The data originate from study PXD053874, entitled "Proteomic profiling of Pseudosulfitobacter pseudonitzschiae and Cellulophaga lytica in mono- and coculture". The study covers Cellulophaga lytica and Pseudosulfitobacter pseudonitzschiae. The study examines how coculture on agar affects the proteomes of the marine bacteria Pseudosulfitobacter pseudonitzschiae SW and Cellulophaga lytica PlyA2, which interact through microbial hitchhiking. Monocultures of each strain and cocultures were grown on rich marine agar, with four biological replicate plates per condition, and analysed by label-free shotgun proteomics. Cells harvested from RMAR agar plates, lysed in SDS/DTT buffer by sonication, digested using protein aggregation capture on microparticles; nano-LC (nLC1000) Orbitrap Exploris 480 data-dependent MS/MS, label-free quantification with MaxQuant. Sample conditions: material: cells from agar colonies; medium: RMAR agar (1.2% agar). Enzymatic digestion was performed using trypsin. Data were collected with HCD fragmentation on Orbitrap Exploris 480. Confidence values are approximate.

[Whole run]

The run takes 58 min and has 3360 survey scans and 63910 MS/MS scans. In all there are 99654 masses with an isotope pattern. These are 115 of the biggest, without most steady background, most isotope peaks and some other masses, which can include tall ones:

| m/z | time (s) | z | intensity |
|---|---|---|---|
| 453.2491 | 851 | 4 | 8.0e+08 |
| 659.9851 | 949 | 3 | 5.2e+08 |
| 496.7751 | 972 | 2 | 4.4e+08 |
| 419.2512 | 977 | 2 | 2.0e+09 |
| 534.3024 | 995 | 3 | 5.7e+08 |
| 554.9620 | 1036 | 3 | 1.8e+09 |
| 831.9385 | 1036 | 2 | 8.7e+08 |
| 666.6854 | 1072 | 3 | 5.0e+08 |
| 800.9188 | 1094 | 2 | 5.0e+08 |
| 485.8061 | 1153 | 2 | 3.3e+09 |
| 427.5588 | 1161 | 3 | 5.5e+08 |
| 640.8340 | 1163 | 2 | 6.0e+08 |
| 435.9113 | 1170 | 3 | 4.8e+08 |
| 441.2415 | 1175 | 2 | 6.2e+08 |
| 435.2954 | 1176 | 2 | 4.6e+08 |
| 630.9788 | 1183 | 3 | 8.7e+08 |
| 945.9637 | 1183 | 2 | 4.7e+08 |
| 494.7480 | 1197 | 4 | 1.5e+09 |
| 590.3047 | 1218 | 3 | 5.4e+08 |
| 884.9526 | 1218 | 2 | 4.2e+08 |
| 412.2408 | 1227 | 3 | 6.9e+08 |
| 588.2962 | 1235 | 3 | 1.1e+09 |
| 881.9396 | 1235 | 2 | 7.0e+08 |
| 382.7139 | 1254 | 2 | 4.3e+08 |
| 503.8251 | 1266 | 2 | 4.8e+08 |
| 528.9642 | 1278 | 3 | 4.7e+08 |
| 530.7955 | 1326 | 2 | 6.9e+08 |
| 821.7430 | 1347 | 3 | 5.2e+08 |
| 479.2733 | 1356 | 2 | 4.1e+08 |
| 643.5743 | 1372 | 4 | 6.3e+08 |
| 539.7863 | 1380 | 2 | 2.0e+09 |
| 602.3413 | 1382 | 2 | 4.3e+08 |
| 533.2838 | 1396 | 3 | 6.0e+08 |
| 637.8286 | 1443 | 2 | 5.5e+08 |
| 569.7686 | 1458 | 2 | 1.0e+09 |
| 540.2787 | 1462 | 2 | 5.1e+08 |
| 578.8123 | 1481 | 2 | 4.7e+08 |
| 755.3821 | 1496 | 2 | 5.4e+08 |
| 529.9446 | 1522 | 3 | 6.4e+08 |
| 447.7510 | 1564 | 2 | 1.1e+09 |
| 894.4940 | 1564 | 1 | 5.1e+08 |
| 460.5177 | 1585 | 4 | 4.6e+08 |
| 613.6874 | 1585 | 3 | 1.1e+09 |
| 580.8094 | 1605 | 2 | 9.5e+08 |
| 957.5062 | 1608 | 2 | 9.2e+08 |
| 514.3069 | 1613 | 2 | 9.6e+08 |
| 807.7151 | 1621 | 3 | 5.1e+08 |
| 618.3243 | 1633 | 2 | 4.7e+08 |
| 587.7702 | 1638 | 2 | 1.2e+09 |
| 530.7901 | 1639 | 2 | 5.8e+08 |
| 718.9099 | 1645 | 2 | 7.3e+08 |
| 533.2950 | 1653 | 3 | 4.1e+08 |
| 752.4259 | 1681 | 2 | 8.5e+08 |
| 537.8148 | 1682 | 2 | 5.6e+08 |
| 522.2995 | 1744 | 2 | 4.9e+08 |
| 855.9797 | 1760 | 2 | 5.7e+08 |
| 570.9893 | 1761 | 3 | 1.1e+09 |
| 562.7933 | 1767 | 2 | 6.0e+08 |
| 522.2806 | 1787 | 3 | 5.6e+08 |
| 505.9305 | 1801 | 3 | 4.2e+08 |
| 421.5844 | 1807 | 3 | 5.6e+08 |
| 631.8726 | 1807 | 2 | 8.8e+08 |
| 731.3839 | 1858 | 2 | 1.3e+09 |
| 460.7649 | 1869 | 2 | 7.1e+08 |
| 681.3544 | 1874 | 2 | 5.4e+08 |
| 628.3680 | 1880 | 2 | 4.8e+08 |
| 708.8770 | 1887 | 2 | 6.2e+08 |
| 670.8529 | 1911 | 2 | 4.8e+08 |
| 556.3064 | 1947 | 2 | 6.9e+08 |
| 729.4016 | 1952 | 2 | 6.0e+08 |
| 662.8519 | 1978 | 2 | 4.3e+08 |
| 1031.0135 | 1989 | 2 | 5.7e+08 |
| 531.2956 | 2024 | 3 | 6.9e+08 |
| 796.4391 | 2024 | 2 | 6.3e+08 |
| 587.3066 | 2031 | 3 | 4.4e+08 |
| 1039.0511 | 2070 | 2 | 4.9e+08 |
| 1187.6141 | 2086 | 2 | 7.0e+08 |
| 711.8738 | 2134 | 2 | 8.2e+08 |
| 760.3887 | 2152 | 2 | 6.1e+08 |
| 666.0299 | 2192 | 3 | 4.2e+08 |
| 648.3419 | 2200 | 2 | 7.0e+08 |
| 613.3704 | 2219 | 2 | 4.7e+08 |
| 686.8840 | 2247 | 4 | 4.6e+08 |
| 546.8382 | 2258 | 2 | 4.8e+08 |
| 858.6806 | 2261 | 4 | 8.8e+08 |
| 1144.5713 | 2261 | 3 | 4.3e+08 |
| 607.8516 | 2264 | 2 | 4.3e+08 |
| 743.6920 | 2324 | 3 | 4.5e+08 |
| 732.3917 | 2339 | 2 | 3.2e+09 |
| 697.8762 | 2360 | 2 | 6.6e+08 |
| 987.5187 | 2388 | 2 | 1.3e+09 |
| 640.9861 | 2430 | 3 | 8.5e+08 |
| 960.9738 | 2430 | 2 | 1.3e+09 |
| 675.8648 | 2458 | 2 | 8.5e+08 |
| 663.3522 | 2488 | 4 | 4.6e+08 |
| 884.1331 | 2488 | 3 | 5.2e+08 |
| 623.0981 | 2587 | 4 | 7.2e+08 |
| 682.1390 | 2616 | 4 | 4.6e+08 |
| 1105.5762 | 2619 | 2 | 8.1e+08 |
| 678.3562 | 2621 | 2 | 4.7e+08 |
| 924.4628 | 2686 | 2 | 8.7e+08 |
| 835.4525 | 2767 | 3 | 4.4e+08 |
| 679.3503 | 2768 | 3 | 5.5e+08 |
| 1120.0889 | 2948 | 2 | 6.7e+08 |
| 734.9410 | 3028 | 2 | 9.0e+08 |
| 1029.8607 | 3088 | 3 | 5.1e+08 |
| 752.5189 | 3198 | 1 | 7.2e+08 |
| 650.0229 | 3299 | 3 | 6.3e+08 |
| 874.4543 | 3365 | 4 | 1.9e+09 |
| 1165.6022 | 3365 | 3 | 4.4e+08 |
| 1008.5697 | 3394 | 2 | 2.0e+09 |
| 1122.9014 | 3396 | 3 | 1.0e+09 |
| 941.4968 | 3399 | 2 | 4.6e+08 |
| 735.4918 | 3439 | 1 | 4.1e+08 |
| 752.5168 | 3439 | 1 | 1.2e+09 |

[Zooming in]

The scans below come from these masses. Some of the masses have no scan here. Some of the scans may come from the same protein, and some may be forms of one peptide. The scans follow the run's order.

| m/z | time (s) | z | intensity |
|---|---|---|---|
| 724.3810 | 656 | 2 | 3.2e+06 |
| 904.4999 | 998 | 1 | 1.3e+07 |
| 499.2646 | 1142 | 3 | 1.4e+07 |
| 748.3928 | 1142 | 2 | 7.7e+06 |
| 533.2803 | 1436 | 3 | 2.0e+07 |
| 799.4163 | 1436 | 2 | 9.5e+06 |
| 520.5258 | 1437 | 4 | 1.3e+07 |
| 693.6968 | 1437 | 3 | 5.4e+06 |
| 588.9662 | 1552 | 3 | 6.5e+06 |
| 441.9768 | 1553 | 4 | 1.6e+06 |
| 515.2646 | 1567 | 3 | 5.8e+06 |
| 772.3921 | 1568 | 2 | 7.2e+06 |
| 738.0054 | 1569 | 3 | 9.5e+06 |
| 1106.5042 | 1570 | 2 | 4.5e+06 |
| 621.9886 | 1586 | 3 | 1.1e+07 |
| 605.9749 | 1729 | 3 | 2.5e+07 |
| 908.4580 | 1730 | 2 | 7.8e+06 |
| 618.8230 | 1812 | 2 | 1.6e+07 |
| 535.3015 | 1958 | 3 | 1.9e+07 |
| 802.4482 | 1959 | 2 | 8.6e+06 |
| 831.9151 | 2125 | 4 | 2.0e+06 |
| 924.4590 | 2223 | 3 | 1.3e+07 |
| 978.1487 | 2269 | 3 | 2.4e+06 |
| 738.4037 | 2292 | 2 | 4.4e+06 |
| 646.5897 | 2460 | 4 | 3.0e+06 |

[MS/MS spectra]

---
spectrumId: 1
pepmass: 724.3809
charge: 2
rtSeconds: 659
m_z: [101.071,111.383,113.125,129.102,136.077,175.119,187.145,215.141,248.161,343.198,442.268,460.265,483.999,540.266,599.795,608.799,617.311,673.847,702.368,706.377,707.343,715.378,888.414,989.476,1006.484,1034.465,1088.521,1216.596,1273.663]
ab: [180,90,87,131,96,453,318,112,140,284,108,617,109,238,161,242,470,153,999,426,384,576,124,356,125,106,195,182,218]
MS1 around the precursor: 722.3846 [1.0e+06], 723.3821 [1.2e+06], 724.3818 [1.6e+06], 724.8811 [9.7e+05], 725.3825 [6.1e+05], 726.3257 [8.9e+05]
First choice: TIQVTQTTDRER
Confidence in the match: very likely
Identified fragments: 101.071 [Q immonium]; 175.119 [y1]; 187.145 [a2]; 215.141 [b2]; 343.198 [b3]; 442.268 [b4]; 460.265 [y3]; 608.799 [y10-17^2]; 617.311 [y10^2]; 673.847 [y11^2]; 715.378 [prec-18^2]; 888.414 [y7-17]; 989.476 [y8-17]; 1006.484 [y8]; 1088.521 [y9-17]; 1216.596 [y10-17]; 1273.663 [b11]

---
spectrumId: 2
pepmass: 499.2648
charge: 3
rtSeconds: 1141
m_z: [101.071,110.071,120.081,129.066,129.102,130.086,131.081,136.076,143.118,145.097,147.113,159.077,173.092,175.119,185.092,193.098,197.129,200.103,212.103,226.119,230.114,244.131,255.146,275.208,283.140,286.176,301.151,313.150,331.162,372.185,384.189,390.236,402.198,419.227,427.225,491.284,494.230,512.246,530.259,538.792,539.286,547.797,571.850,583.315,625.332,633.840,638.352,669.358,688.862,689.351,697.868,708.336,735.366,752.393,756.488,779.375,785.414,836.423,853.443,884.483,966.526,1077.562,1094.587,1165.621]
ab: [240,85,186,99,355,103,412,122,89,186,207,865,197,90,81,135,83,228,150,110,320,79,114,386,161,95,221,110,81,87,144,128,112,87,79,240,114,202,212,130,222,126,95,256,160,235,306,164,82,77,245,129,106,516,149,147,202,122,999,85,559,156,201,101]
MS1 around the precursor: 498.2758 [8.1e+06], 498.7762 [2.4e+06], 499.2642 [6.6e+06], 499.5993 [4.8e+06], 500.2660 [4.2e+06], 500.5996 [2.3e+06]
First choice: TGATAQITNFTDKK
Confidence in the match: near certain
Identified fragments: 101.071 [Q immonium]; 120.081 [F immonium]; 129.066 [internal GA]; 129.102 [y1-18]; 130.086 [y1-17]; 131.081 [a2]; 145.097 [internal AT-28]; 147.113 [y1]; 159.077 [b2]; 173.092 [internal AT]; 200.103 [internal AQ]; 212.103 [b3-18]; 230.114 [b3]; 244.131 [internal DK]; 275.208 [y2]; 283.140 [internal TAQ-18]; 301.151 [internal TAQ]; 313.150 [b4-18]; 331.162 [b4]; 372.185 [internal ATAQ]; 384.189 [b5-18]; 390.236 [y3]; 402.198 [b5]; 427.225 [y7^2]; 491.284 [y4]; 512.246 [b6-18]; 530.259 [b6]; 538.792 [y9-18^2]; 539.286 [y9-17^2]; 547.797 [y9^2]; 583.315 [y10^2]; 625.332 [b7-18]; 633.840 [y11^2]; 638.352 [y5]; 669.358 [y12^2]; 688.862 [y13-18^2]; 689.351 [y13-17^2]; 697.868 [y13^2]; 735.366 [y6-17]; 752.393 [y6]; 836.423 [y7-17]; 853.443 [y7]; 966.526 [y8]; 1077.562 [y9-17]; 1094.587 [y9]; 1165.621 [y10]

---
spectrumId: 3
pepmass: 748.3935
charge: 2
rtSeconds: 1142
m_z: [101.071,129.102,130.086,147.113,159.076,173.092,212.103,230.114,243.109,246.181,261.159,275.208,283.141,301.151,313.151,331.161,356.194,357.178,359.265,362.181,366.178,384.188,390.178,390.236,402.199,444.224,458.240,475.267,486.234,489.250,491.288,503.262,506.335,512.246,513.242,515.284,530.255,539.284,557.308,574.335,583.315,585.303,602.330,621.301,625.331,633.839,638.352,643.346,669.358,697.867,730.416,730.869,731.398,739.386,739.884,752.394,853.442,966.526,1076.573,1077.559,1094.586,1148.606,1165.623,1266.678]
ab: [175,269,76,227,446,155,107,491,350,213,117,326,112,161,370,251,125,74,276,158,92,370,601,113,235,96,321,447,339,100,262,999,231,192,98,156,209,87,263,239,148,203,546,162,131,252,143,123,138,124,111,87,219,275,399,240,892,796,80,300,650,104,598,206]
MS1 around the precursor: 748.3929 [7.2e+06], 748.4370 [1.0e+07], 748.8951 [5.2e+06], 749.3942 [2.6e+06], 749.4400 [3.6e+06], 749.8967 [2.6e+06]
The same neutral mass as scan 2, in a different charge state and at about the same time. Shared peaks include that scan's y7, y8, y9, y10, y10^2, y11^2, y12^2 and y13^2.
First choice: TGATAQITNFTDKK
Confidence in the match: near certain
Identified fragments: 101.071 [Q immonium]; 129.102 [y1-18]; 130.086 [y1-17]; 147.113 [y1]; 159.076 [b2]; 173.092 [internal AT]; 212.103 [b3-18]; 230.114 [b3]; 275.208 [y2]; 283.141 [internal TAQ-18]; 301.151 [internal TAQ]; 313.151 [b4-18]; 331.161 [b4]; 384.188 [b5-18]; 390.236 [y3]; 402.199 [b5]; 491.288 [y4]; 512.246 [b6-18]; 530.255 [b6]; 539.284 [y9-17^2]; 583.315 [y10^2]; 625.331 [b7-18]; 633.839 [y11^2]; 638.352 [y5]; 643.346 [b7]; 669.358 [y12^2]; 697.867 [y13^2]; 739.386 [prec-18^2]; 739.884 [prec-17^2]; 752.394 [y6]; 853.442 [y7]; 966.526 [y8]; 1076.573 [y9-18]; 1077.559 [y9-17]; 1094.586 [y9]; 1148.606 [y10-17]; 1165.623 [y10]; 1266.678 [y11]

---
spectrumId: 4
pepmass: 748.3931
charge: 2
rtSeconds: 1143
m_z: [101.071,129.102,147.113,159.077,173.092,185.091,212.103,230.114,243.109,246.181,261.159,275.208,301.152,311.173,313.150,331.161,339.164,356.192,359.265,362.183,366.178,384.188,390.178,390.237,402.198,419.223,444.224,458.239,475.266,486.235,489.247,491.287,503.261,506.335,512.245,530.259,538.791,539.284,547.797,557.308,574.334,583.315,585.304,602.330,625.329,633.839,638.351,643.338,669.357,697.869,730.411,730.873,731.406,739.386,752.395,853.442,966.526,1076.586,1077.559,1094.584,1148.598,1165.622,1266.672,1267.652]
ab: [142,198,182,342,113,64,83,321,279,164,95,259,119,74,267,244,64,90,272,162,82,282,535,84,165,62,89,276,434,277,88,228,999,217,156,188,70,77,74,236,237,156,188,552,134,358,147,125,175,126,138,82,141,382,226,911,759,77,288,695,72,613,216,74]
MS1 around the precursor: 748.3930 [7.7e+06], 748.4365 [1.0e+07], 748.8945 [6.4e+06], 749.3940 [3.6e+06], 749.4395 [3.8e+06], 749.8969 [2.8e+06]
Same precursor as scan 3 and at about the same time. Shared peaks include scan 3's y8, y9, y10, y10^2, y11, y11^2, y12^2 and y13^2.
First choice: TGATAQITNFTDKK
Confidence in the match: near certain
Identified fragments: 101.071 [Q immonium]; 129.102 [y1-18]; 147.113 [y1]; 159.077 [b2]; 173.092 [internal AT]; 212.103 [b3-18]; 230.114 [b3]; 275.208 [y2]; 301.152 [internal TAQ]; 313.150 [b4-18]; 331.161 [b4]; 384.188 [b5-18]; 390.237 [y3]; 402.198 [b5]; 491.287 [y4]; 512.245 [b6-18]; 530.259 [b6]; 538.791 [y9-18^2]; 539.284 [y9-17^2]; 547.797 [y9^2]; 583.315 [y10^2]; 625.329 [b7-18]; 633.839 [y11^2]; 638.351 [y5]; 643.338 [b7]; 669.357 [y12^2]; 697.869 [y13^2]; 739.386 [prec-18^2]; 752.395 [y6]; 853.442 [y7]; 966.526 [y8]; 1077.559 [y9-17]; 1094.584 [y9]; 1148.598 [y10-17]; 1165.622 [y10]; 1266.672 [y11]

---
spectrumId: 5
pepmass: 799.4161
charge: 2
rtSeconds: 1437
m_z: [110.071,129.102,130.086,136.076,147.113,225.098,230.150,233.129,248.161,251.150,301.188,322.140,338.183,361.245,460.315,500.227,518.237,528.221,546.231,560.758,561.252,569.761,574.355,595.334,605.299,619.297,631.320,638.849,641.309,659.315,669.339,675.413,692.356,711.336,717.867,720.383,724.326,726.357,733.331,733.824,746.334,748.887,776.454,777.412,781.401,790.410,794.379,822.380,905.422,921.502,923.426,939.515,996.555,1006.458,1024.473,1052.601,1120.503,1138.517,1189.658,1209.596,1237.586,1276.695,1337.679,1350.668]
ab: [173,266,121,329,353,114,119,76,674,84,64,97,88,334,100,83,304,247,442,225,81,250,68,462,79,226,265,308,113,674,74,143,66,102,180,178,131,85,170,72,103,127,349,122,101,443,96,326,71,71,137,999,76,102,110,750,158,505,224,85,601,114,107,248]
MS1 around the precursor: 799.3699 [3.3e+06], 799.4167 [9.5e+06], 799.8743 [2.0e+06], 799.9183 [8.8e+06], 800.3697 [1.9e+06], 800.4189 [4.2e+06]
First choice: TGYSHLYTTNVLTK
Confidence in the match: near certain
Identified fragments: 110.071 [H immonium]; 129.102 [y1-18]; 130.086 [y1-17]; 136.076 [Y immonium]; 147.113 [y1]; 225.098 [internal SH]; 230.150 [y2-18]; 248.161 [y2]; 251.150 [internal HL]; 322.140 [b3]; 338.183 [internal SHL]; 361.245 [y3]; 460.315 [y4]; 518.237 [a5]; 528.221 [b5-18]; 546.231 [b5]; 560.758 [b10-18^2]; 561.252 [b10-17^2]; 569.761 [b10^2]; 574.355 [y5]; 595.334 [y10^2]; 619.297 [b11^2]; 631.320 [a6]; 638.849 [y11^2]; 641.309 [b6-18]; 659.315 [b6]; 720.383 [y12^2]; 726.357 [b13^2]; 748.887 [y13^2]; 776.454 [y7]; 790.410 [prec-18^2]; 794.379 [a7]; 822.380 [b7]; 905.422 [b8-18]; 921.502 [y8-18]; 923.426 [b8]; 939.515 [y8]; 1006.458 [b9-18]; 1024.473 [b9]; 1052.601 [y9]; 1120.503 [b10-18]; 1138.517 [b10]; 1189.658 [y10]; 1209.596 [a11]; 1237.586 [b11]; 1276.695 [y11]; 1350.668 [b12]

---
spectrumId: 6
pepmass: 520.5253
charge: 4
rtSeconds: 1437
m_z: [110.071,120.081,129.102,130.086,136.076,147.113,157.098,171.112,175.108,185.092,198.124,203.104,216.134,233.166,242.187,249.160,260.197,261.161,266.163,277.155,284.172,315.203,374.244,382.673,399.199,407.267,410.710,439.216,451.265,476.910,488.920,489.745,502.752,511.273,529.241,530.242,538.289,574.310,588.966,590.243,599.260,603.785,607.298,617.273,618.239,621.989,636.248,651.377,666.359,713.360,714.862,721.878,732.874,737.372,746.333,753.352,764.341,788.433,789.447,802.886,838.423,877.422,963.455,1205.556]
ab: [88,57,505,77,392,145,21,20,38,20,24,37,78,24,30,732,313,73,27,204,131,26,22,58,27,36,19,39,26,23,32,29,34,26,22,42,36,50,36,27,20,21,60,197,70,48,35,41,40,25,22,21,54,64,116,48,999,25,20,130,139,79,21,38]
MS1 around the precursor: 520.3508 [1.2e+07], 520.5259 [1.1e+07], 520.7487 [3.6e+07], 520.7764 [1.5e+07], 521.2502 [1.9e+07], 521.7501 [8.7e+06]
First choice: SKVGDKPSSYELHIYDIK
Confidence in the match: near certain
Identified fragments: 110.071 [H immonium]; 129.102 [y1-18]; 130.086 [y1-17]; 136.076 [Y immonium]; 147.113 [y1]; 198.124 [b2-18]; 216.134 [b2]; 242.187 [y2-18]; 260.197 [y2]; 315.203 [b3]; 451.265 [y7^2]; 476.910 [b13^3]; 488.920 [y12^3]; 529.241 [internal HIYD]; 538.289 [y4]; 588.966 [y15^3]; 607.298 [b16^3]; 621.989 [y16^3]; 651.377 [y5]; 714.862 [b13^2]; 732.874 [y12^2]; 788.433 [y6]
Apparently also in the isolation window: YIFSMDHK (2+), giving 277.155 [b2]; 284.172 [y2]; 399.199 [y3]; 530.242 [y4]; 617.273 [y5]; 764.341 [y6]; 877.422 [y7]

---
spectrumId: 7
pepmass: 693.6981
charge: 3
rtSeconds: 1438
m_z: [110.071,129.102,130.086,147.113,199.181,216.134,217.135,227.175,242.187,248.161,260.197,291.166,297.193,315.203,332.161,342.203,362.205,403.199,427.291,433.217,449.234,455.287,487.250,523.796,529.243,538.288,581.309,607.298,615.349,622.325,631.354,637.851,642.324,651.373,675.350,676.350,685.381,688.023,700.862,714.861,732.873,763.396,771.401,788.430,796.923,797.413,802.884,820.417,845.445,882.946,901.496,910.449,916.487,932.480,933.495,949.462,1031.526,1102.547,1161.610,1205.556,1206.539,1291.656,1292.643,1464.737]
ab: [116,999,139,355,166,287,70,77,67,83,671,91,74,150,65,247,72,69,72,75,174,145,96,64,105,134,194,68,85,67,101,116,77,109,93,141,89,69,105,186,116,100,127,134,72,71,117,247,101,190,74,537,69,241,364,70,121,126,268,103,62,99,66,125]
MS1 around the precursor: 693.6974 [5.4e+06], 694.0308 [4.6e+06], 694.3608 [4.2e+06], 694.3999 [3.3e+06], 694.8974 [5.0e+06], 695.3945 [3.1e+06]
Same neutral mass as scan 6, in a different charge state and at about the same time. Shared peaks include that scan's b3, b13^2, y1, y2, y4, y5, y6 and y12^2.
First choice: SKVGDKPSSYELHIYDIK
Confidence in the match: near certain
Identified fragments: 110.071 [H immonium]; 129.102 [y1-18]; 130.086 [y1-17]; 147.113 [y1]; 216.134 [b2]; 242.187 [y2-18]; 260.197 [y2]; 297.193 [b3-18]; 315.203 [b3]; 487.250 [b5]; 529.243 [internal HIYD]; 538.288 [y4]; 615.349 [b6]; 651.373 [y5]; 688.023 [prec-17^3]; 714.861 [b13^2]; 732.873 [y12^2]; 771.401 [b14^2]; 788.430 [y6]; 796.923 [y13^2]; 882.946 [y15^2]; 910.449 [b16^2]; 932.480 [y16^2]; 1031.526 [b10-18]; 1291.656 [b12]; 1464.737 [y12]
Apparently also in the isolation window: LIDILKSNNETK (2+), giving 227.175 [b2]; 248.161 [y2]; 342.203 [b3]; 455.287 [b4]; 820.417 [y7]; 933.495 [y8]; 1161.610 [y10]

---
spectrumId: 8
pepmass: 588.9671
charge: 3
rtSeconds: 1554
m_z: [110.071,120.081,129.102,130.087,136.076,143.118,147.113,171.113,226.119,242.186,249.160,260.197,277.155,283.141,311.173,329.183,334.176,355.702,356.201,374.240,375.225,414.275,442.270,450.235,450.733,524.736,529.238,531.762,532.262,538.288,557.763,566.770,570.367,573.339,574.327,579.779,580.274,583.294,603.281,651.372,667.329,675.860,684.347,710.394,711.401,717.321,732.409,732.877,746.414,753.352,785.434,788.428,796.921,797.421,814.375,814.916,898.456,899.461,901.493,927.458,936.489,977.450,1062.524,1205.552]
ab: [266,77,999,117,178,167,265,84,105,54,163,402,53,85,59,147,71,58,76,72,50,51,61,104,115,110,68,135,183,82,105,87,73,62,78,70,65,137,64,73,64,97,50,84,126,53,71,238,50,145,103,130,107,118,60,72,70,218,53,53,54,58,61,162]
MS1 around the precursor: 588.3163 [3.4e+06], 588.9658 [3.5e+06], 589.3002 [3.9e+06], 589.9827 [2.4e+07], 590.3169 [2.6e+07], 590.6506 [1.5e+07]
Compared with scan 6, this peptide measures about 314.19 Da lighter. Shared peaks include that scan's y1, y2, y4, y5, y6 and y12^2. Moved by the same mass, divided by the ion's charge: scan 6's b13^2 to 557.763 (b10^2 here).
First choice: GDKPSSYELHIYDIK
Confidence in the match: near certain
Identified fragments: 110.071 [H immonium]; 129.102 [y1-18]; 130.087 [y1-17]; 136.076 [Y immonium]; 147.113 [y1]; 242.186 [y2-18]; 260.197 [y2]; 283.141 [b3-18]; 375.225 [y3]; 529.238 [internal HIYD]; 538.288 [y4]; 557.763 [b10^2]; 583.294 [prec-17^3]; 651.372 [y5]; 684.347 [y11^2]; 717.321 [b7-18]; 732.877 [y12^2]; 753.352 [b13^2]; 788.428 [y6]; 796.921 [y13^2]; 797.421 [y13^2+i]; 977.450 [b9]

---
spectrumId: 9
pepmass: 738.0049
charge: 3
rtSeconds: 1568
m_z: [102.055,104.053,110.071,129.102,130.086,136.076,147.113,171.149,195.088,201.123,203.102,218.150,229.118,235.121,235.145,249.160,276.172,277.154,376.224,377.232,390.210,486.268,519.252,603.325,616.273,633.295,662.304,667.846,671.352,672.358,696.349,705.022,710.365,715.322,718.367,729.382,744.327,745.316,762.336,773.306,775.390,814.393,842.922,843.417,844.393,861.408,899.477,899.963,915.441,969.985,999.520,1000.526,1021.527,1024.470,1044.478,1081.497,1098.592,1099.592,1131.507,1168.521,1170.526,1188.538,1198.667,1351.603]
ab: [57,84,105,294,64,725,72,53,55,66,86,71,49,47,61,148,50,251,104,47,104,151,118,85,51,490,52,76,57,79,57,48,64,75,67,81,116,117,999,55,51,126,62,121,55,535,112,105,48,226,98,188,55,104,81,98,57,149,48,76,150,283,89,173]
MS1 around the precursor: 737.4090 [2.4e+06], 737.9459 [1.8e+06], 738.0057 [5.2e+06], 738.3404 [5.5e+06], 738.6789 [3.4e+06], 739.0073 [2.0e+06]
First choice: TTMPHFVTESGYVENENTR
Confidence in the match: near certain
Identified fragments: 102.055 [E immonium]; 104.053 [M immonium]; 110.071 [H immonium]; 136.076 [Y immonium]; 201.123 [internal VT]; 203.102 [b2]; 229.118 [internal VE]; 235.121 [internal PH]; 390.210 [y3]; 519.252 [y4]; 616.273 [y5-17]; 633.295 [y5]; 715.322 [b6]; 744.327 [y6-18]; 745.316 [y6-17]; 762.336 [y6]; 814.393 [b7]; 861.408 [y7]; 915.441 [b8]; 1024.470 [y8]; 1044.478 [b9]; 1081.497 [y9]; 1131.507 [b10]; 1168.521 [y10]; 1170.526 [b11-18]; 1188.538 [b11]; 1351.603 [b12]
Apparently also in the isolation window: LYVVTNLNAPNQK (2+), giving 147.113 [y1]; 277.154 [b2]; 376.224 [b3]; 486.268 [y4]; 671.352 [y6]; 999.520 [y9]; 1098.592 [y10]

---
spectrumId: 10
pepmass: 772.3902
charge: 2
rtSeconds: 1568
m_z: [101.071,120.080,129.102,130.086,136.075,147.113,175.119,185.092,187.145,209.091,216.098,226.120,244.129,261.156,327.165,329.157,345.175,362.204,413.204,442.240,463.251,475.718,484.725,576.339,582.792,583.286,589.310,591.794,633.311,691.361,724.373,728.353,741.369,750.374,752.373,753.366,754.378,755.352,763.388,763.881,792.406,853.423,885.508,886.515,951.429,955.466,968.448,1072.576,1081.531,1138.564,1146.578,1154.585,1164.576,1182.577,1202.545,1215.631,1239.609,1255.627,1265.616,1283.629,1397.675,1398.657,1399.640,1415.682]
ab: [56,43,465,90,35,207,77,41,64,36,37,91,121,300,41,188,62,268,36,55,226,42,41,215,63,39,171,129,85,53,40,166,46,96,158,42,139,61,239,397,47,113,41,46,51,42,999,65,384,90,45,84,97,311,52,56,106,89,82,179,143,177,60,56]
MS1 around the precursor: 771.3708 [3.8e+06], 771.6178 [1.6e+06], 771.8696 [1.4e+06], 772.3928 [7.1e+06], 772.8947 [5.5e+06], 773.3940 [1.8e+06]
First choice: RGDIFYTDITTNK
Confidence in the match: near certain
Identified fragments: 120.080 [F immonium]; 129.102 [y1-18]; 130.086 [y1-17]; 136.075 [Y immonium]; 147.113 [y1]; 216.098 [internal TN]; 244.129 [y2-17]; 261.156 [y2]; 329.157 [b3]; 345.175 [y3-17]; 362.204 [y3]; 442.240 [b4]; 463.251 [y4]; 475.718 [b8-18^2]; 484.725 [b8^2]; 576.339 [y5]; 582.792 [b10-18^2]; 583.286 [b10-17^2]; 589.310 [b5]; 591.794 [b10^2]; 633.311 [b11-18^2]; 691.361 [y6]; 724.373 [a6]; 752.373 [b6]; 763.388 [prec-18^2]; 763.881 [prec-17^2]; 792.406 [y7]; 853.423 [b7]; 951.429 [b8-17]; 955.466 [y8]; 968.448 [b8]; 1081.531 [b9]; 1154.585 [a10]; 1164.576 [b10-18]; 1182.577 [b10]; 1215.631 [y10]; 1255.627 [a11]; 1265.616 [b11-18]; 1283.629 [b11]; 1397.675 [b12]

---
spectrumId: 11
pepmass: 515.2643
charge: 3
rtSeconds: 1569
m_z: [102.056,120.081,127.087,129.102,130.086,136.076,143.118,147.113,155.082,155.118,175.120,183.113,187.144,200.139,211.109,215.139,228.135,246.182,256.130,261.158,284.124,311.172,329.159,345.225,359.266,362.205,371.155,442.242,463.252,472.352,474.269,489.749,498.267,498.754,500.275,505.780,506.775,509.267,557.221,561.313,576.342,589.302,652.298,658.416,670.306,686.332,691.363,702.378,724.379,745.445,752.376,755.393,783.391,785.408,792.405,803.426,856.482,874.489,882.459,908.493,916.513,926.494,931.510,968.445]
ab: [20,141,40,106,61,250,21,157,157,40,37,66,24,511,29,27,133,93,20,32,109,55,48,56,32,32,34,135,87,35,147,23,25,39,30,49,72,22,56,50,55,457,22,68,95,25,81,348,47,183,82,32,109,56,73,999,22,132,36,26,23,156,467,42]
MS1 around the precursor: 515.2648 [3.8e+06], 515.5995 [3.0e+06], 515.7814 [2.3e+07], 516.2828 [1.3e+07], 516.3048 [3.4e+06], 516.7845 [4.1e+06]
The same neutral mass as scan 10, at another charge and at about the same time. Recurring here: that scan's b8, y1, y2, y3, y4, y5, y6 and y7.
First choice: RGDIFYTDITTNK
Confidence in the match: near certain
Identified fragments: 120.081 [F immonium]; 129.102 [y1-18]; 130.086 [y1-17]; 136.076 [Y immonium]; 147.113 [y1]; 261.158 [y2]; 329.159 [b3]; 362.205 [y3]; 442.242 [b4]; 463.252 [y4]; 509.267 [prec-18^3]; 561.313 [a5]; 576.342 [y5]; 589.302 [b5]; 691.363 [y6]; 724.379 [a6]; 752.376 [b6]; 792.405 [y7]; 968.445 [b8]
Apparently also in the isolation window: NLTLDEGLR (2+), giving 175.120 [y1]; 228.135 [b2]; 345.225 [y3]; 474.269 [y4]; 702.378 [y6]; 803.426 [y7]; 916.513 [y8]

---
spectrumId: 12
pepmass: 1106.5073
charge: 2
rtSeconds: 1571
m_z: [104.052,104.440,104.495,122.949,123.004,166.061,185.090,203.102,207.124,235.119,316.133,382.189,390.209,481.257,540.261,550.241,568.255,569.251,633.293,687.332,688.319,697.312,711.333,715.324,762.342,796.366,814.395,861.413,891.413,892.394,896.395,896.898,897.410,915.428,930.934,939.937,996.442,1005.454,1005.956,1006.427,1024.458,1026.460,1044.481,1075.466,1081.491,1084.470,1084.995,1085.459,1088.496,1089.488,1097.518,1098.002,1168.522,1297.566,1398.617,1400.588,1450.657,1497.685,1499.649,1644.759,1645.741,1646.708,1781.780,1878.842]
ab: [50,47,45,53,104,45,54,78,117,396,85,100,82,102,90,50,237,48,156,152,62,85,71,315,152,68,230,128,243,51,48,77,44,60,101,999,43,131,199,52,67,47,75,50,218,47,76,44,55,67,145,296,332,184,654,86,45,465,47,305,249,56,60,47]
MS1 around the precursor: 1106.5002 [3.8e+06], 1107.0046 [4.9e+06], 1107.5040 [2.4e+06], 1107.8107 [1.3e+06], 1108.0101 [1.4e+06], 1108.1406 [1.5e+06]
The same neutral mass as scan 9, in a different charge state and at about the same time. Recurring here: scan 9's b9, y3, y5, y6, y7, y8, y9 and y10.
First choice: TTMPHFVTESGYVENENTR
Confidence in the match: near certain
Identified fragments: 104.052 [M immonium]; 185.090 [b2-18]; 203.102 [b2]; 207.124 [internal PH-28]; 235.119 [internal PH]; 316.133 [b3-18]; 382.189 [internal PHF]; 390.209 [y3]; 481.257 [internal PHFV]; 540.261 [a5]; 550.241 [b5-18]; 568.255 [b5]; 633.293 [y5]; 687.332 [a6]; 697.312 [b6-18]; 715.324 [b6]; 762.342 [y6]; 796.366 [b7-18]; 814.395 [b7]; 861.413 [y7]; 891.413 [y15^2]; 915.428 [b8]; 930.934 [y16-18^2]; 939.937 [y16^2]; 996.442 [y17-18^2]; 1005.454 [y17^2]; 1005.956 [y17^2+i]; 1024.458 [y8]; 1026.460 [b9-18]; 1044.481 [b9]; 1081.491 [y9]; 1097.518 [prec-18^2]; 1098.002 [prec-17^2]; 1168.522 [y10]; 1297.566 [y11]; 1398.617 [y12]; 1450.657 [b13]; 1497.685 [y13]; 1644.759 [y14]; 1781.780 [y15]; 1878.842 [y16]

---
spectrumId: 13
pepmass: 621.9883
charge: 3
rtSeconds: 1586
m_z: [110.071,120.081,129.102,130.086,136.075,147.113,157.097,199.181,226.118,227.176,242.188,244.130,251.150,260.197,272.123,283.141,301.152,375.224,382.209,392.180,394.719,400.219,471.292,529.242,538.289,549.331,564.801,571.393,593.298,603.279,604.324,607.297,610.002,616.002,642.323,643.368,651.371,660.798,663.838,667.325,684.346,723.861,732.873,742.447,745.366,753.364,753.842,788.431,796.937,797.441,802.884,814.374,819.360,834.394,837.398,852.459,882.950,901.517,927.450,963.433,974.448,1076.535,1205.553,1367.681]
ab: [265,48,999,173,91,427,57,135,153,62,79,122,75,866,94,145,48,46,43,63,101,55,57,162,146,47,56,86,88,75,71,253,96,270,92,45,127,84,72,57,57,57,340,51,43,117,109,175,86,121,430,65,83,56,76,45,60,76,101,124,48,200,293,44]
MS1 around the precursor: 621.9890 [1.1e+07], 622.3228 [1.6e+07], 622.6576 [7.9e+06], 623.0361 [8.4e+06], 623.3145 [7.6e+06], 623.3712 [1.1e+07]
Compared with scan 8, this peptide measures about 99.06 Da heavier. Recurring here: that scan's y1, y2, y3, y4, y5, y6, y11^2 and y12^2. Shifted by that mass, divided by the ion's charge: scan 8's b9 to 1076.535 (b10 here), b10^2 to 607.297 (b11^2 here), b13^2 to 802.884 (b14^2 here).
First choice: VGDKPSSYELHIYDIK
Confidence in the match: near certain
Identified fragments: 110.071 [H immonium]; 129.102 [a2]; 130.086 [y1-17]; 136.075 [Y immonium]; 147.113 [y1]; 157.097 [b2]; 242.188 [y2-18]; 244.130 [a3]; 251.150 [internal LH]; 260.197 [y2]; 272.123 [b3]; 301.152 [internal GDK]; 375.224 [y3]; 382.209 [b4-18]; 392.180 [internal IYD]; 394.719 [y6^2]; 400.219 [b4]; 529.242 [internal HIYD]; 538.289 [y4]; 607.297 [b11^2]; 651.371 [y5]; 663.838 [b12^2]; 684.346 [y11^2]; 723.861 [y12-18^2]; 732.873 [y12^2]; 745.366 [b13^2]; 788.431 [y6]; 802.884 [b14^2]; 834.394 [b8]; 882.950 [y15^2]; 901.517 [y7]; 963.433 [b9]; 1076.535 [b10]; 1367.681 [y11]

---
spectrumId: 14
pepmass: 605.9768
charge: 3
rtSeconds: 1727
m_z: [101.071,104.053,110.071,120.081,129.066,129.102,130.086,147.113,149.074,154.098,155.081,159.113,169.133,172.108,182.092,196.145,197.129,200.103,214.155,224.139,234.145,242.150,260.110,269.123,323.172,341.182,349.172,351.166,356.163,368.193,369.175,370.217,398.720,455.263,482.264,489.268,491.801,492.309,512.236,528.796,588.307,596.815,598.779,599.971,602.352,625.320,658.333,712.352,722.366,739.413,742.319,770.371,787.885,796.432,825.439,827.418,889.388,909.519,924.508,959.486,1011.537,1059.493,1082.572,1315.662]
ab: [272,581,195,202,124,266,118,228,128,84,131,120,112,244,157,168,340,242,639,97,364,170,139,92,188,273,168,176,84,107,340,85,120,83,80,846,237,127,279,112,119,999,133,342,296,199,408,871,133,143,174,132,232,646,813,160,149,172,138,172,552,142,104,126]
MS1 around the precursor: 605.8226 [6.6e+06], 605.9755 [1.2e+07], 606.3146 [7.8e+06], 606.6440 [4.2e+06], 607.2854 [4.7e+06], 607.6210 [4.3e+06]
First choice: QIMQGSDFIGHLPSSAK
Confidence in the match: near certain
Identified fragments: 101.071 [a1]; 104.053 [M immonium]; 110.071 [H immonium]; 120.081 [F immonium]; 129.102 [y1-18]; 130.086 [y1-17]; 147.113 [y1]; 214.155 [a2]; 224.139 [b2-18]; 242.150 [b2]; 356.163 [b3-17]; 398.720 [y8^2]; 455.263 [y9^2]; 489.268 [y5]; 528.796 [y10^2]; 598.779 [b11-18^2]; 599.971 [prec-18^3]; 602.352 [y6]; 658.333 [y13^2]; 722.366 [y14^2]; 739.413 [y7]; 742.319 [b7-18]; 787.885 [y15^2]; 796.432 [y8]; 889.388 [b8-18]; 909.519 [y9]; 1059.493 [b10-18]; 1315.662 [y13]

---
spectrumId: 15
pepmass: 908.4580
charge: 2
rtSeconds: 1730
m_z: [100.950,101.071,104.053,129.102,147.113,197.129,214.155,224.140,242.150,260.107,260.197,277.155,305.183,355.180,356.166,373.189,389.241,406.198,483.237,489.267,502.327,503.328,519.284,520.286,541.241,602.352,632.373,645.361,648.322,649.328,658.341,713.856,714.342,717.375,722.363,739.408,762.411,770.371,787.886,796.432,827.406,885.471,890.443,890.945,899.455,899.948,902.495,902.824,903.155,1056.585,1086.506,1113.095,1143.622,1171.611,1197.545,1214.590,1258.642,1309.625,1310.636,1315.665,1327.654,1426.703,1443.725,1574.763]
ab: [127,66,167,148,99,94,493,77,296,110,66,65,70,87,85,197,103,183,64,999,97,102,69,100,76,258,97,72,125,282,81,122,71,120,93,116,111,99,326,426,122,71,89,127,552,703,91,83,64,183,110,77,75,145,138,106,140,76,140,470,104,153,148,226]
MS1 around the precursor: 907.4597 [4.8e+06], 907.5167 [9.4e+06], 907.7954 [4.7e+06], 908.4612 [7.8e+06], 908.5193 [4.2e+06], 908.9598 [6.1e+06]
Same neutral mass as scan 14, at another charge and at about the same time. Recurring here: scan 14's y5, y6, y7, y8, y13, y13^2, y14^2 and y15^2.
First choice: QIMQGSDFIGHLPSSAK
Confidence in the match: near certain
Identified fragments: 101.071 [a1]; 104.053 [M immonium]; 129.102 [y1-18]; 147.113 [y1]; 214.155 [a2]; 224.140 [b2-18]; 242.150 [b2]; 260.107 [internal MQ]; 305.183 [y3]; 355.180 [b3-18]; 356.166 [b3-17]; 373.189 [b3]; 483.237 [b4-18]; 489.267 [y5]; 520.286 [y10-17^2]; 541.241 [b5-17]; 602.352 [y6]; 649.328 [y13-18^2]; 658.341 [y13^2]; 713.856 [y14-17^2]; 722.363 [y14^2]; 739.408 [y7]; 787.886 [y15^2]; 796.432 [y8]; 899.455 [prec-18^2]; 899.948 [prec-17^2]; 1056.585 [y10]; 1171.611 [y11]; 1197.545 [b11-17]; 1258.642 [y12]; 1315.665 [y13]; 1327.654 [b12]; 1426.703 [y14-17]; 1443.725 [y14]; 1574.763 [y15]

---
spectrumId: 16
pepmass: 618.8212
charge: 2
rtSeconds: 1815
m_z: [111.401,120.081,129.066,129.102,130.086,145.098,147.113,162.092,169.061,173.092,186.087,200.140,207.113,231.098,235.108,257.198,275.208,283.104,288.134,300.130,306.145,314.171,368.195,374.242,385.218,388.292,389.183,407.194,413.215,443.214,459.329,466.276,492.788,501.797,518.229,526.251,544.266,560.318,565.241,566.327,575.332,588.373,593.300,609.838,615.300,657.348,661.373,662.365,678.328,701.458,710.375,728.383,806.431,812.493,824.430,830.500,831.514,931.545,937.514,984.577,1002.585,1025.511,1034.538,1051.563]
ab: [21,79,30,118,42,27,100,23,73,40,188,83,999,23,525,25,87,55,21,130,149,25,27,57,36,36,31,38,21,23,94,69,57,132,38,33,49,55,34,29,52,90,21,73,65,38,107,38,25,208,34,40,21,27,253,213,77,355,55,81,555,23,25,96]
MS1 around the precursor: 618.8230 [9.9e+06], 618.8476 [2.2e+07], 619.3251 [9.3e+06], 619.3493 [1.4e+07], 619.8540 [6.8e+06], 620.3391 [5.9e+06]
First choice: GQNIYTWNIK
Confidence in the match: near certain
Identified fragments: 129.102 [y1-18]; 130.086 [y1-17]; 147.113 [y1]; 169.061 [b2-17]; 186.087 [b2]; 283.104 [b3-17]; 300.130 [b3]; 374.242 [y3]; 385.218 [a4]; 413.215 [b4]; 560.318 [y4]; 565.241 [internal YTWN]; 661.373 [y5]; 824.430 [y6]; 937.514 [y7]; 1034.538 [y8-17]; 1051.563 [y8]
Apparently also in the isolation window: SFATELEALKK (2+), giving 235.108 [b2]; 275.208 [y2]; 306.145 [b3]; 388.292 [y3]; 407.194 [b4]; 459.329 [y4]; 588.373 [y5]; 701.458 [y6]; 830.500 [y7]; 931.545 [y8]; 1002.585 [y9]

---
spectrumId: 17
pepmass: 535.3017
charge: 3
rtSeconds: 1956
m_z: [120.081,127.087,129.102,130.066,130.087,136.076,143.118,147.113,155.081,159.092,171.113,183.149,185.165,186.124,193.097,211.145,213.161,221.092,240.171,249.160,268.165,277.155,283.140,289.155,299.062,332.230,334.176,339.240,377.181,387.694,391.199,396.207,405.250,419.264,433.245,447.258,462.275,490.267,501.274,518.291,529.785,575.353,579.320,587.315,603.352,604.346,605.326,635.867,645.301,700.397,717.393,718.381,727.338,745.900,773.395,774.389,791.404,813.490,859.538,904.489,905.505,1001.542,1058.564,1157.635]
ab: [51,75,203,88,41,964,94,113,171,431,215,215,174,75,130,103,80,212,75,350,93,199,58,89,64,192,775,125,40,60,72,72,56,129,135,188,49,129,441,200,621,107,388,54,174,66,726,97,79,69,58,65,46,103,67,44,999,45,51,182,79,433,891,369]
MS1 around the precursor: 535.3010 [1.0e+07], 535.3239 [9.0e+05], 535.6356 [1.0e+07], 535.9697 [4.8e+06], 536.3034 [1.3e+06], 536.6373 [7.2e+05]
First choice: IGYIVGPIWSADGKK
Confidence in the match: near certain
Identified fragments: 127.087 [internal GP-28]; 129.102 [y1-18]; 130.087 [y1-17]; 136.076 [Y immonium]; 143.118 [a2]; 147.113 [y1]; 155.081 [internal GP]; 159.092 [W immonium]; 171.113 [b2]; 183.149 [internal PI-28]; 185.165 [internal IV-28]; 186.124 [internal GK]; 193.097 [internal GY-28]; 211.145 [internal PI]; 213.161 [internal IV]; 221.092 [internal GY]; 249.160 [internal YI-28]; 268.165 [internal GPI]; 277.155 [internal YI]; 332.230 [y3]; 334.176 [b3]; 387.694 [y7-17^2]; 396.207 [y7^2]; 419.264 [a4]; 433.245 [internal GYIV]; 447.258 [b4]; 501.274 [y9^2]; 518.291 [y5]; 529.785 [y10^2]; 575.353 [a6]; 579.320 [y11^2]; 587.315 [y6-18]; 603.352 [b6]; 605.326 [y6]; 635.867 [y12^2]; 700.397 [b7]; 717.393 [y13^2]; 745.900 [y14^2]; 773.395 [y7-18]; 791.404 [y7]; 813.490 [b8]; 904.489 [y8]; 1001.542 [y9]; 1058.564 [y10]; 1157.635 [b11]

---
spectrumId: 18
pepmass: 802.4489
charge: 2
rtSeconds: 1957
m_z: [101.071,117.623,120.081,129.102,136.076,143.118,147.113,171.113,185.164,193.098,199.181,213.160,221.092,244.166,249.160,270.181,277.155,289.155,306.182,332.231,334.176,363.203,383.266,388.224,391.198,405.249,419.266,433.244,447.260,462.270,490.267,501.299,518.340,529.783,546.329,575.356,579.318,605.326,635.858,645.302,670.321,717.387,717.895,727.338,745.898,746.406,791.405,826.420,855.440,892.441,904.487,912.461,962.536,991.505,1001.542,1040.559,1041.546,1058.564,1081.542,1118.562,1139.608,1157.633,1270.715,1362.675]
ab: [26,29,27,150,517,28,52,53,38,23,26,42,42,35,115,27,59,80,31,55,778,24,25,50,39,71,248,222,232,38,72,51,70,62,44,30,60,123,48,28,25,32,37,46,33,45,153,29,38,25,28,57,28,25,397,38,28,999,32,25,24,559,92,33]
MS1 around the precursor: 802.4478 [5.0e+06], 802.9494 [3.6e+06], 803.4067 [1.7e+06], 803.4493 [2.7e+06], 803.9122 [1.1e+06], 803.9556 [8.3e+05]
Same neutral mass as scan 17, in a different charge state and at about the same time. Shared peaks include that scan's y8, y9, y10, y10^2, y11^2, y12^2, y13^2 and y14^2.
First choice: IGYIVGPIWSADGKK
Confidence in the match: near certain
Identified fragments: 129.102 [y1-18]; 136.076 [Y immonium]; 143.118 [a2]; 147.113 [y1]; 171.113 [b2]; 185.164 [internal IV-28]; 193.098 [internal GY-28]; 213.160 [internal IV]; 221.092 [internal GY]; 249.160 [internal YI-28]; 270.181 [internal IVG]; 277.155 [internal YI]; 306.182 [a3]; 332.231 [y3]; 334.176 [b3]; 419.266 [a4]; 433.244 [internal GYIV]; 447.260 [b4]; 529.783 [y10^2]; 546.329 [b5]; 579.318 [y11^2]; 605.326 [y6]; 635.858 [y12^2]; 670.321 [internal PIWSAD]; 717.387 [y13^2]; 717.895 [y13^2+i]; 745.898 [y14^2]; 746.406 [y14^2+i]; 791.405 [y7]; 904.487 [y8]; 1001.542 [y9]; 1040.559 [y10-18]; 1041.546 [y10-17]; 1058.564 [y10]; 1157.633 [b11]; 1270.715 [y12]

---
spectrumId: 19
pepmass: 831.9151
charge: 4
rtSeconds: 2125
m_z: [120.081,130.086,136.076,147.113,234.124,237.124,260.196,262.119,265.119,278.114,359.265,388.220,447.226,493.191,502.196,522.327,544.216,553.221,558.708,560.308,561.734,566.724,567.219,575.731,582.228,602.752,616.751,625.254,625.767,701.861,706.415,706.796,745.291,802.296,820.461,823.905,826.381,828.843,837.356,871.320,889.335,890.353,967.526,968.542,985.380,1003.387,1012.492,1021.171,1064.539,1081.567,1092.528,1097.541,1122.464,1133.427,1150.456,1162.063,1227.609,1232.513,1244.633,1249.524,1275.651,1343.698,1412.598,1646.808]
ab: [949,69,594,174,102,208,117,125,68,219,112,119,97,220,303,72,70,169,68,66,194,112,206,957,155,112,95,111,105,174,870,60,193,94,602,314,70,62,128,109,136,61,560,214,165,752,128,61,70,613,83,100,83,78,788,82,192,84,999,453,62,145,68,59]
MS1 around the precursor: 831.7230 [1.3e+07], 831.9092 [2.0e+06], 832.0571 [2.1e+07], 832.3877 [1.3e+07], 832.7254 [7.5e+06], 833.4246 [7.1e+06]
First choice: TYPVSLNNLEGLDYVPEYTKDYPNKTYK
Confidence in the match: toss-up
Identified fragments: 130.086 [y1-17]; 136.076 [Y immonium]; 147.113 [y1]; 237.124 [a2]; 265.119 [b2]; 701.861 [y11-18^2]; 823.905 [y13^2]; 1012.492 [y16^2]; 1097.541 [y18^2]; 1162.063 [y19^2]; 1646.808 [y13]

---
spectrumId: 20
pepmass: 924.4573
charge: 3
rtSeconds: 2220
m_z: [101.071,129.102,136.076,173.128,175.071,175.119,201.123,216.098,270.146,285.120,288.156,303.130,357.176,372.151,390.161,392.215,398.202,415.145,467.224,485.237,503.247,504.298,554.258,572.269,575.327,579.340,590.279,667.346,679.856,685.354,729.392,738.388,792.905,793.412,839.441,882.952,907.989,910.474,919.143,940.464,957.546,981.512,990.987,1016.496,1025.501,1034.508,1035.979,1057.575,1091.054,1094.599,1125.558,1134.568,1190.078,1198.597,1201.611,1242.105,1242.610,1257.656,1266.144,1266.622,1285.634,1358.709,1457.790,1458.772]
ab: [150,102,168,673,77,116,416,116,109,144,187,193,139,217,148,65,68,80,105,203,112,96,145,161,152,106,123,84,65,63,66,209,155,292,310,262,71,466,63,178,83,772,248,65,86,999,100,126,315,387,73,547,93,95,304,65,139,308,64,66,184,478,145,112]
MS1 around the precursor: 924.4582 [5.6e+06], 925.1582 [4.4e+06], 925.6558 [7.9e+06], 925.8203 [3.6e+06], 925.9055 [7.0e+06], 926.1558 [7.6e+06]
First choice: SISSQSISTDGSYVTYIAATYASNKR at M+1
Confidence in the match: near certain
Identified fragments: 101.071 [Q immonium]; 136.076 [Y immonium]; 173.128 [a2]; 175.071 [internal SS]; 175.119 [y1]; 201.123 [b2]; 216.098 [internal SQ]; 270.146 [b3-18]; 285.120 [internal SSQ-18]; 288.156 [b3]; 303.130 [internal SSQ]; 357.176 [b4-18]; 390.161 [internal SSQS]; 485.237 [b5-18]; 503.247 [b5]; 572.269 [b6-18]; 575.327 [y5]; 590.279 [b6]; 679.856 [y12^2]; 685.354 [b7-18]; 729.392 [y13^2]; 738.388 [y6]; 839.441 [y7]; 882.952 [y16^2]; 910.474 [y8]; 940.464 [y17^2]; 981.512 [y9]; 990.987 [y18^2]; 1025.501 [y19-18^2]; 1034.508 [y19^2]; 1091.054 [y20^2]; 1094.599 [y10]; 1125.558 [y21-18^2]; 1134.568 [y21^2]; 1190.078 [y22-17^2]; 1198.597 [y22^2]; 1242.105 [y23^2]; 1242.610 [y23^2+i]; 1257.656 [y11]; 1285.634 [y24^2]; 1358.709 [y12]; 1457.790 [y13]

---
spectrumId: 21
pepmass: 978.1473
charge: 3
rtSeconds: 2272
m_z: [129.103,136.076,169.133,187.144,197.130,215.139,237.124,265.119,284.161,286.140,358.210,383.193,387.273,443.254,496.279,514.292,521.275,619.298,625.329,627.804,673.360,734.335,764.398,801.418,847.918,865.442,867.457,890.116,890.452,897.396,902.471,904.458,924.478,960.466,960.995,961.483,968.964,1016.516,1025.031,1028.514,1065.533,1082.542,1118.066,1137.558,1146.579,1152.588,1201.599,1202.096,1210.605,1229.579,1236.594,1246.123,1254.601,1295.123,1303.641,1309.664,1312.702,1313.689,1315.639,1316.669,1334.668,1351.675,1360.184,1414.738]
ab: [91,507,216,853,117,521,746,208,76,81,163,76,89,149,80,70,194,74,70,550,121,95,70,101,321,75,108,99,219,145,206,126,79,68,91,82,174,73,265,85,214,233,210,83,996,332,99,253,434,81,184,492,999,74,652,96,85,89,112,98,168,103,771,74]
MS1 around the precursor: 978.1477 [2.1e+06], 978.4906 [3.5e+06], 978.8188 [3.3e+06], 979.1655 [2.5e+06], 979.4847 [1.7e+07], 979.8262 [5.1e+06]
First choice: TYPVSLNNLEGLDYVPEYTKDYPNK
Confidence in the match: very likely
Identified fragments: 129.103 [y1-18]; 136.076 [Y immonium]; 237.124 [a2]; 265.119 [b2]; 284.161 [internal PVS]; 286.140 [internal GLD]; 358.210 [y3]; 521.275 [y4]; 619.298 [y10-17^2]; 625.329 [internal PVSLNN]; 627.804 [y10^2]; 734.335 [internal PEYTKD]; 764.398 [y6]; 865.442 [y7]; 890.116 [y23^3]; 890.452 [y23^3+i]; 1028.514 [y8]; 1236.594 [y21^2]; 1254.601 [y10]; 1334.668 [y23^2]

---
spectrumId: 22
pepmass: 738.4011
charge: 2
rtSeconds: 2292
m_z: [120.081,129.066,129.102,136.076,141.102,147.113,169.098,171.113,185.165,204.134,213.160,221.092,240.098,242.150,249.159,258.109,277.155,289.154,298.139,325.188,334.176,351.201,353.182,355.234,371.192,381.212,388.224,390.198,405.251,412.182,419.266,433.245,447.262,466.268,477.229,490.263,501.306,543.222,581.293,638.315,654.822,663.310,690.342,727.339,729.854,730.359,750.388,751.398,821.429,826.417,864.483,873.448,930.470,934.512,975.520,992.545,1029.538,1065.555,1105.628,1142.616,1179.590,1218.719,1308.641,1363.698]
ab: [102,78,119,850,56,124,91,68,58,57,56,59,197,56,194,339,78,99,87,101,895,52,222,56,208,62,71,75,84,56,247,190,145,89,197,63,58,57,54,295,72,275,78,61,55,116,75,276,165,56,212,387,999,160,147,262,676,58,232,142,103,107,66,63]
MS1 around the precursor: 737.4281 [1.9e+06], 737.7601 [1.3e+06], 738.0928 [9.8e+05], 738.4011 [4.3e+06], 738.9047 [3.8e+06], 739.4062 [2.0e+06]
Relative to scan 18, this peptide measures about 128.10 Da lighter. The peaks in common include scan 18's b2, b3, b4 and y1. Moved by the same mass: scan 18's y3 to 204.134 (y2 here), y6 to 477.229 (y5 here), y7 to 663.310 (y6 here), y9 to 873.448 (y8 here), y10 to 930.470 (y9 here).
First choice: IGYIVGPIWSADGK
Confidence in the match: near certain
Identified fragments: 129.102 [y1-18]; 136.076 [Y immonium]; 147.113 [y1]; 171.113 [b2]; 185.165 [internal IV-28]; 204.134 [y2]; 213.160 [internal IV]; 221.092 [internal GY]; 249.159 [internal YI-28]; 277.155 [internal YI]; 334.176 [b3]; 390.198 [y4]; 419.266 [a4]; 433.245 [internal GYIV]; 447.262 [b4]; 477.229 [y5]; 663.310 [y6]; 873.448 [y8]; 930.470 [y9]; 1029.538 [y10]; 1142.616 [y11]

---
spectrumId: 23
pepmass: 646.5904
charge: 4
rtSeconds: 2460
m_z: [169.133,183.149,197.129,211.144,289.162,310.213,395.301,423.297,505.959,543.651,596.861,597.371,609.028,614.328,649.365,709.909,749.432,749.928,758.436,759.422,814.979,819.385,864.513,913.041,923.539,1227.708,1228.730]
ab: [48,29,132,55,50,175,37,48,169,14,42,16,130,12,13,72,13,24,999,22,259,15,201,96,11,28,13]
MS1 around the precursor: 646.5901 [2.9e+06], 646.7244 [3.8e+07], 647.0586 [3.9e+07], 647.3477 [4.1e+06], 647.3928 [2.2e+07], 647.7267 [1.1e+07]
First choice: HLSDKDEWLRNDQLALFDVLR
Confidence in the match: toss-up
Identified fragments: 649.365 [y5]; 819.385 [b13^2]

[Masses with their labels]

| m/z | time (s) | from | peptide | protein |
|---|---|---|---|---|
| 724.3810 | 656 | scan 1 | TIQVTQTTDRER | Secreted dipeptidyl-peptidase IV family protein (F0RE62) |
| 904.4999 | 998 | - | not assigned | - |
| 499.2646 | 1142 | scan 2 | TGATAQITNFTDKK | Secreted dipeptidyl-peptidase IV family protein (F0RE62) |
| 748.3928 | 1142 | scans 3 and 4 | TGATAQITNFTDKK | Secreted dipeptidyl-peptidase IV family protein (F0RE62) |
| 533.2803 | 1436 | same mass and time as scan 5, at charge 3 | TGYSHLYTTNVLTK | Secreted dipeptidyl-peptidase IV family protein (F0RE62) |
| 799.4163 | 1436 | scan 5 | TGYSHLYTTNVLTK | Secreted dipeptidyl-peptidase IV family protein (F0RE62) |
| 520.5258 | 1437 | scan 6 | SKVGDKPSSYELHIYDIK | Secreted dipeptidyl-peptidase IV family protein (F0RE62) |
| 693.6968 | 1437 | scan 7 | SKVGDKPSSYELHIYDIK | Secreted dipeptidyl-peptidase IV family protein (F0RE62) |
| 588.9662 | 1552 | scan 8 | GDKPSSYELHIYDIK | Secreted dipeptidyl-peptidase IV family protein (F0RE62) |
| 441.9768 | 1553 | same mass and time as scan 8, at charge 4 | GDKPSSYELHIYDIK | Secreted dipeptidyl-peptidase IV family protein (F0RE62) |
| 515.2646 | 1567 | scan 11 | RGDIFYTDITTNK | Secreted dipeptidyl-peptidase IV family protein (F0RE62) |
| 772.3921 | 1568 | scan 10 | RGDIFYTDITTNK | Secreted dipeptidyl-peptidase IV family protein (F0RE62) |
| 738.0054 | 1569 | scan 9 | TTMPHFVTESGYVENENTR | Secreted dipeptidyl-peptidase IV family protein (F0RE62) |
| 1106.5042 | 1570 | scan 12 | TTMPHFVTESGYVENENTR | Secreted dipeptidyl-peptidase IV family protein (F0RE62) |
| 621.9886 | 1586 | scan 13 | VGDKPSSYELHIYDIK | Secreted dipeptidyl-peptidase IV family protein (F0RE62) |
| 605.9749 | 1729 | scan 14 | QIMQGSDFIGHLPSSAK | Secreted dipeptidyl-peptidase IV family protein (F0RE62) |
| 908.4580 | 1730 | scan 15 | QIMQGSDFIGHLPSSAK | Secreted dipeptidyl-peptidase IV family protein (F0RE62) |
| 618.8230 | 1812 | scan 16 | GQNIYTWNIK | Secreted dipeptidyl-peptidase IV family protein (F0RE62) |
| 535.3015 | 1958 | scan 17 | IGYIVGPIWSADGKK | Secreted dipeptidyl-peptidase IV family protein (F0RE62) |
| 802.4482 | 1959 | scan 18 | IGYIVGPIWSADGKK | Secreted dipeptidyl-peptidase IV family protein (F0RE62) |
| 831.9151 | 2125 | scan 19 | TYPVSLNNLEGLDYVPEYTKDYPNKTYK (uncertain) | Secreted dipeptidyl-peptidase IV family protein (F0RE62), if the peptide is right |
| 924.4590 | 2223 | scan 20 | SISSQSISTDGSYVTYIAATYASNKR at M+1 | Secreted dipeptidyl-peptidase IV family protein (F0RE62) |
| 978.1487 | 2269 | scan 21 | TYPVSLNNLEGLDYVPEYTKDYPNK | Secreted dipeptidyl-peptidase IV family protein (F0RE62) |
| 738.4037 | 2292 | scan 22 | IGYIVGPIWSADGK | Secreted dipeptidyl-peptidase IV family protein (F0RE62) |
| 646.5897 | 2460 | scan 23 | HLSDKDEWLRNDQLALFDVLR (uncertain) | Secreted dipeptidyl-peptidase IV family protein (F0RE62), if the peptide is right |

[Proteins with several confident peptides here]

- Scans 1, 2, 3, 4, 5, 6, 7, 8, 9, 10, 11, 12, 13, 14, 15, 16, 17, 18, 20, 21 and 22: 14 peptides of Secreted dipeptidyl-peptidase IV family protein (Celly_0995, F0RE62). These scans cover residues 32-48, 109-133, 149-172, 227-289, 293-317, 325-339 and 402-415 of its 790 residues. Scans 19 and 23 may belong here too.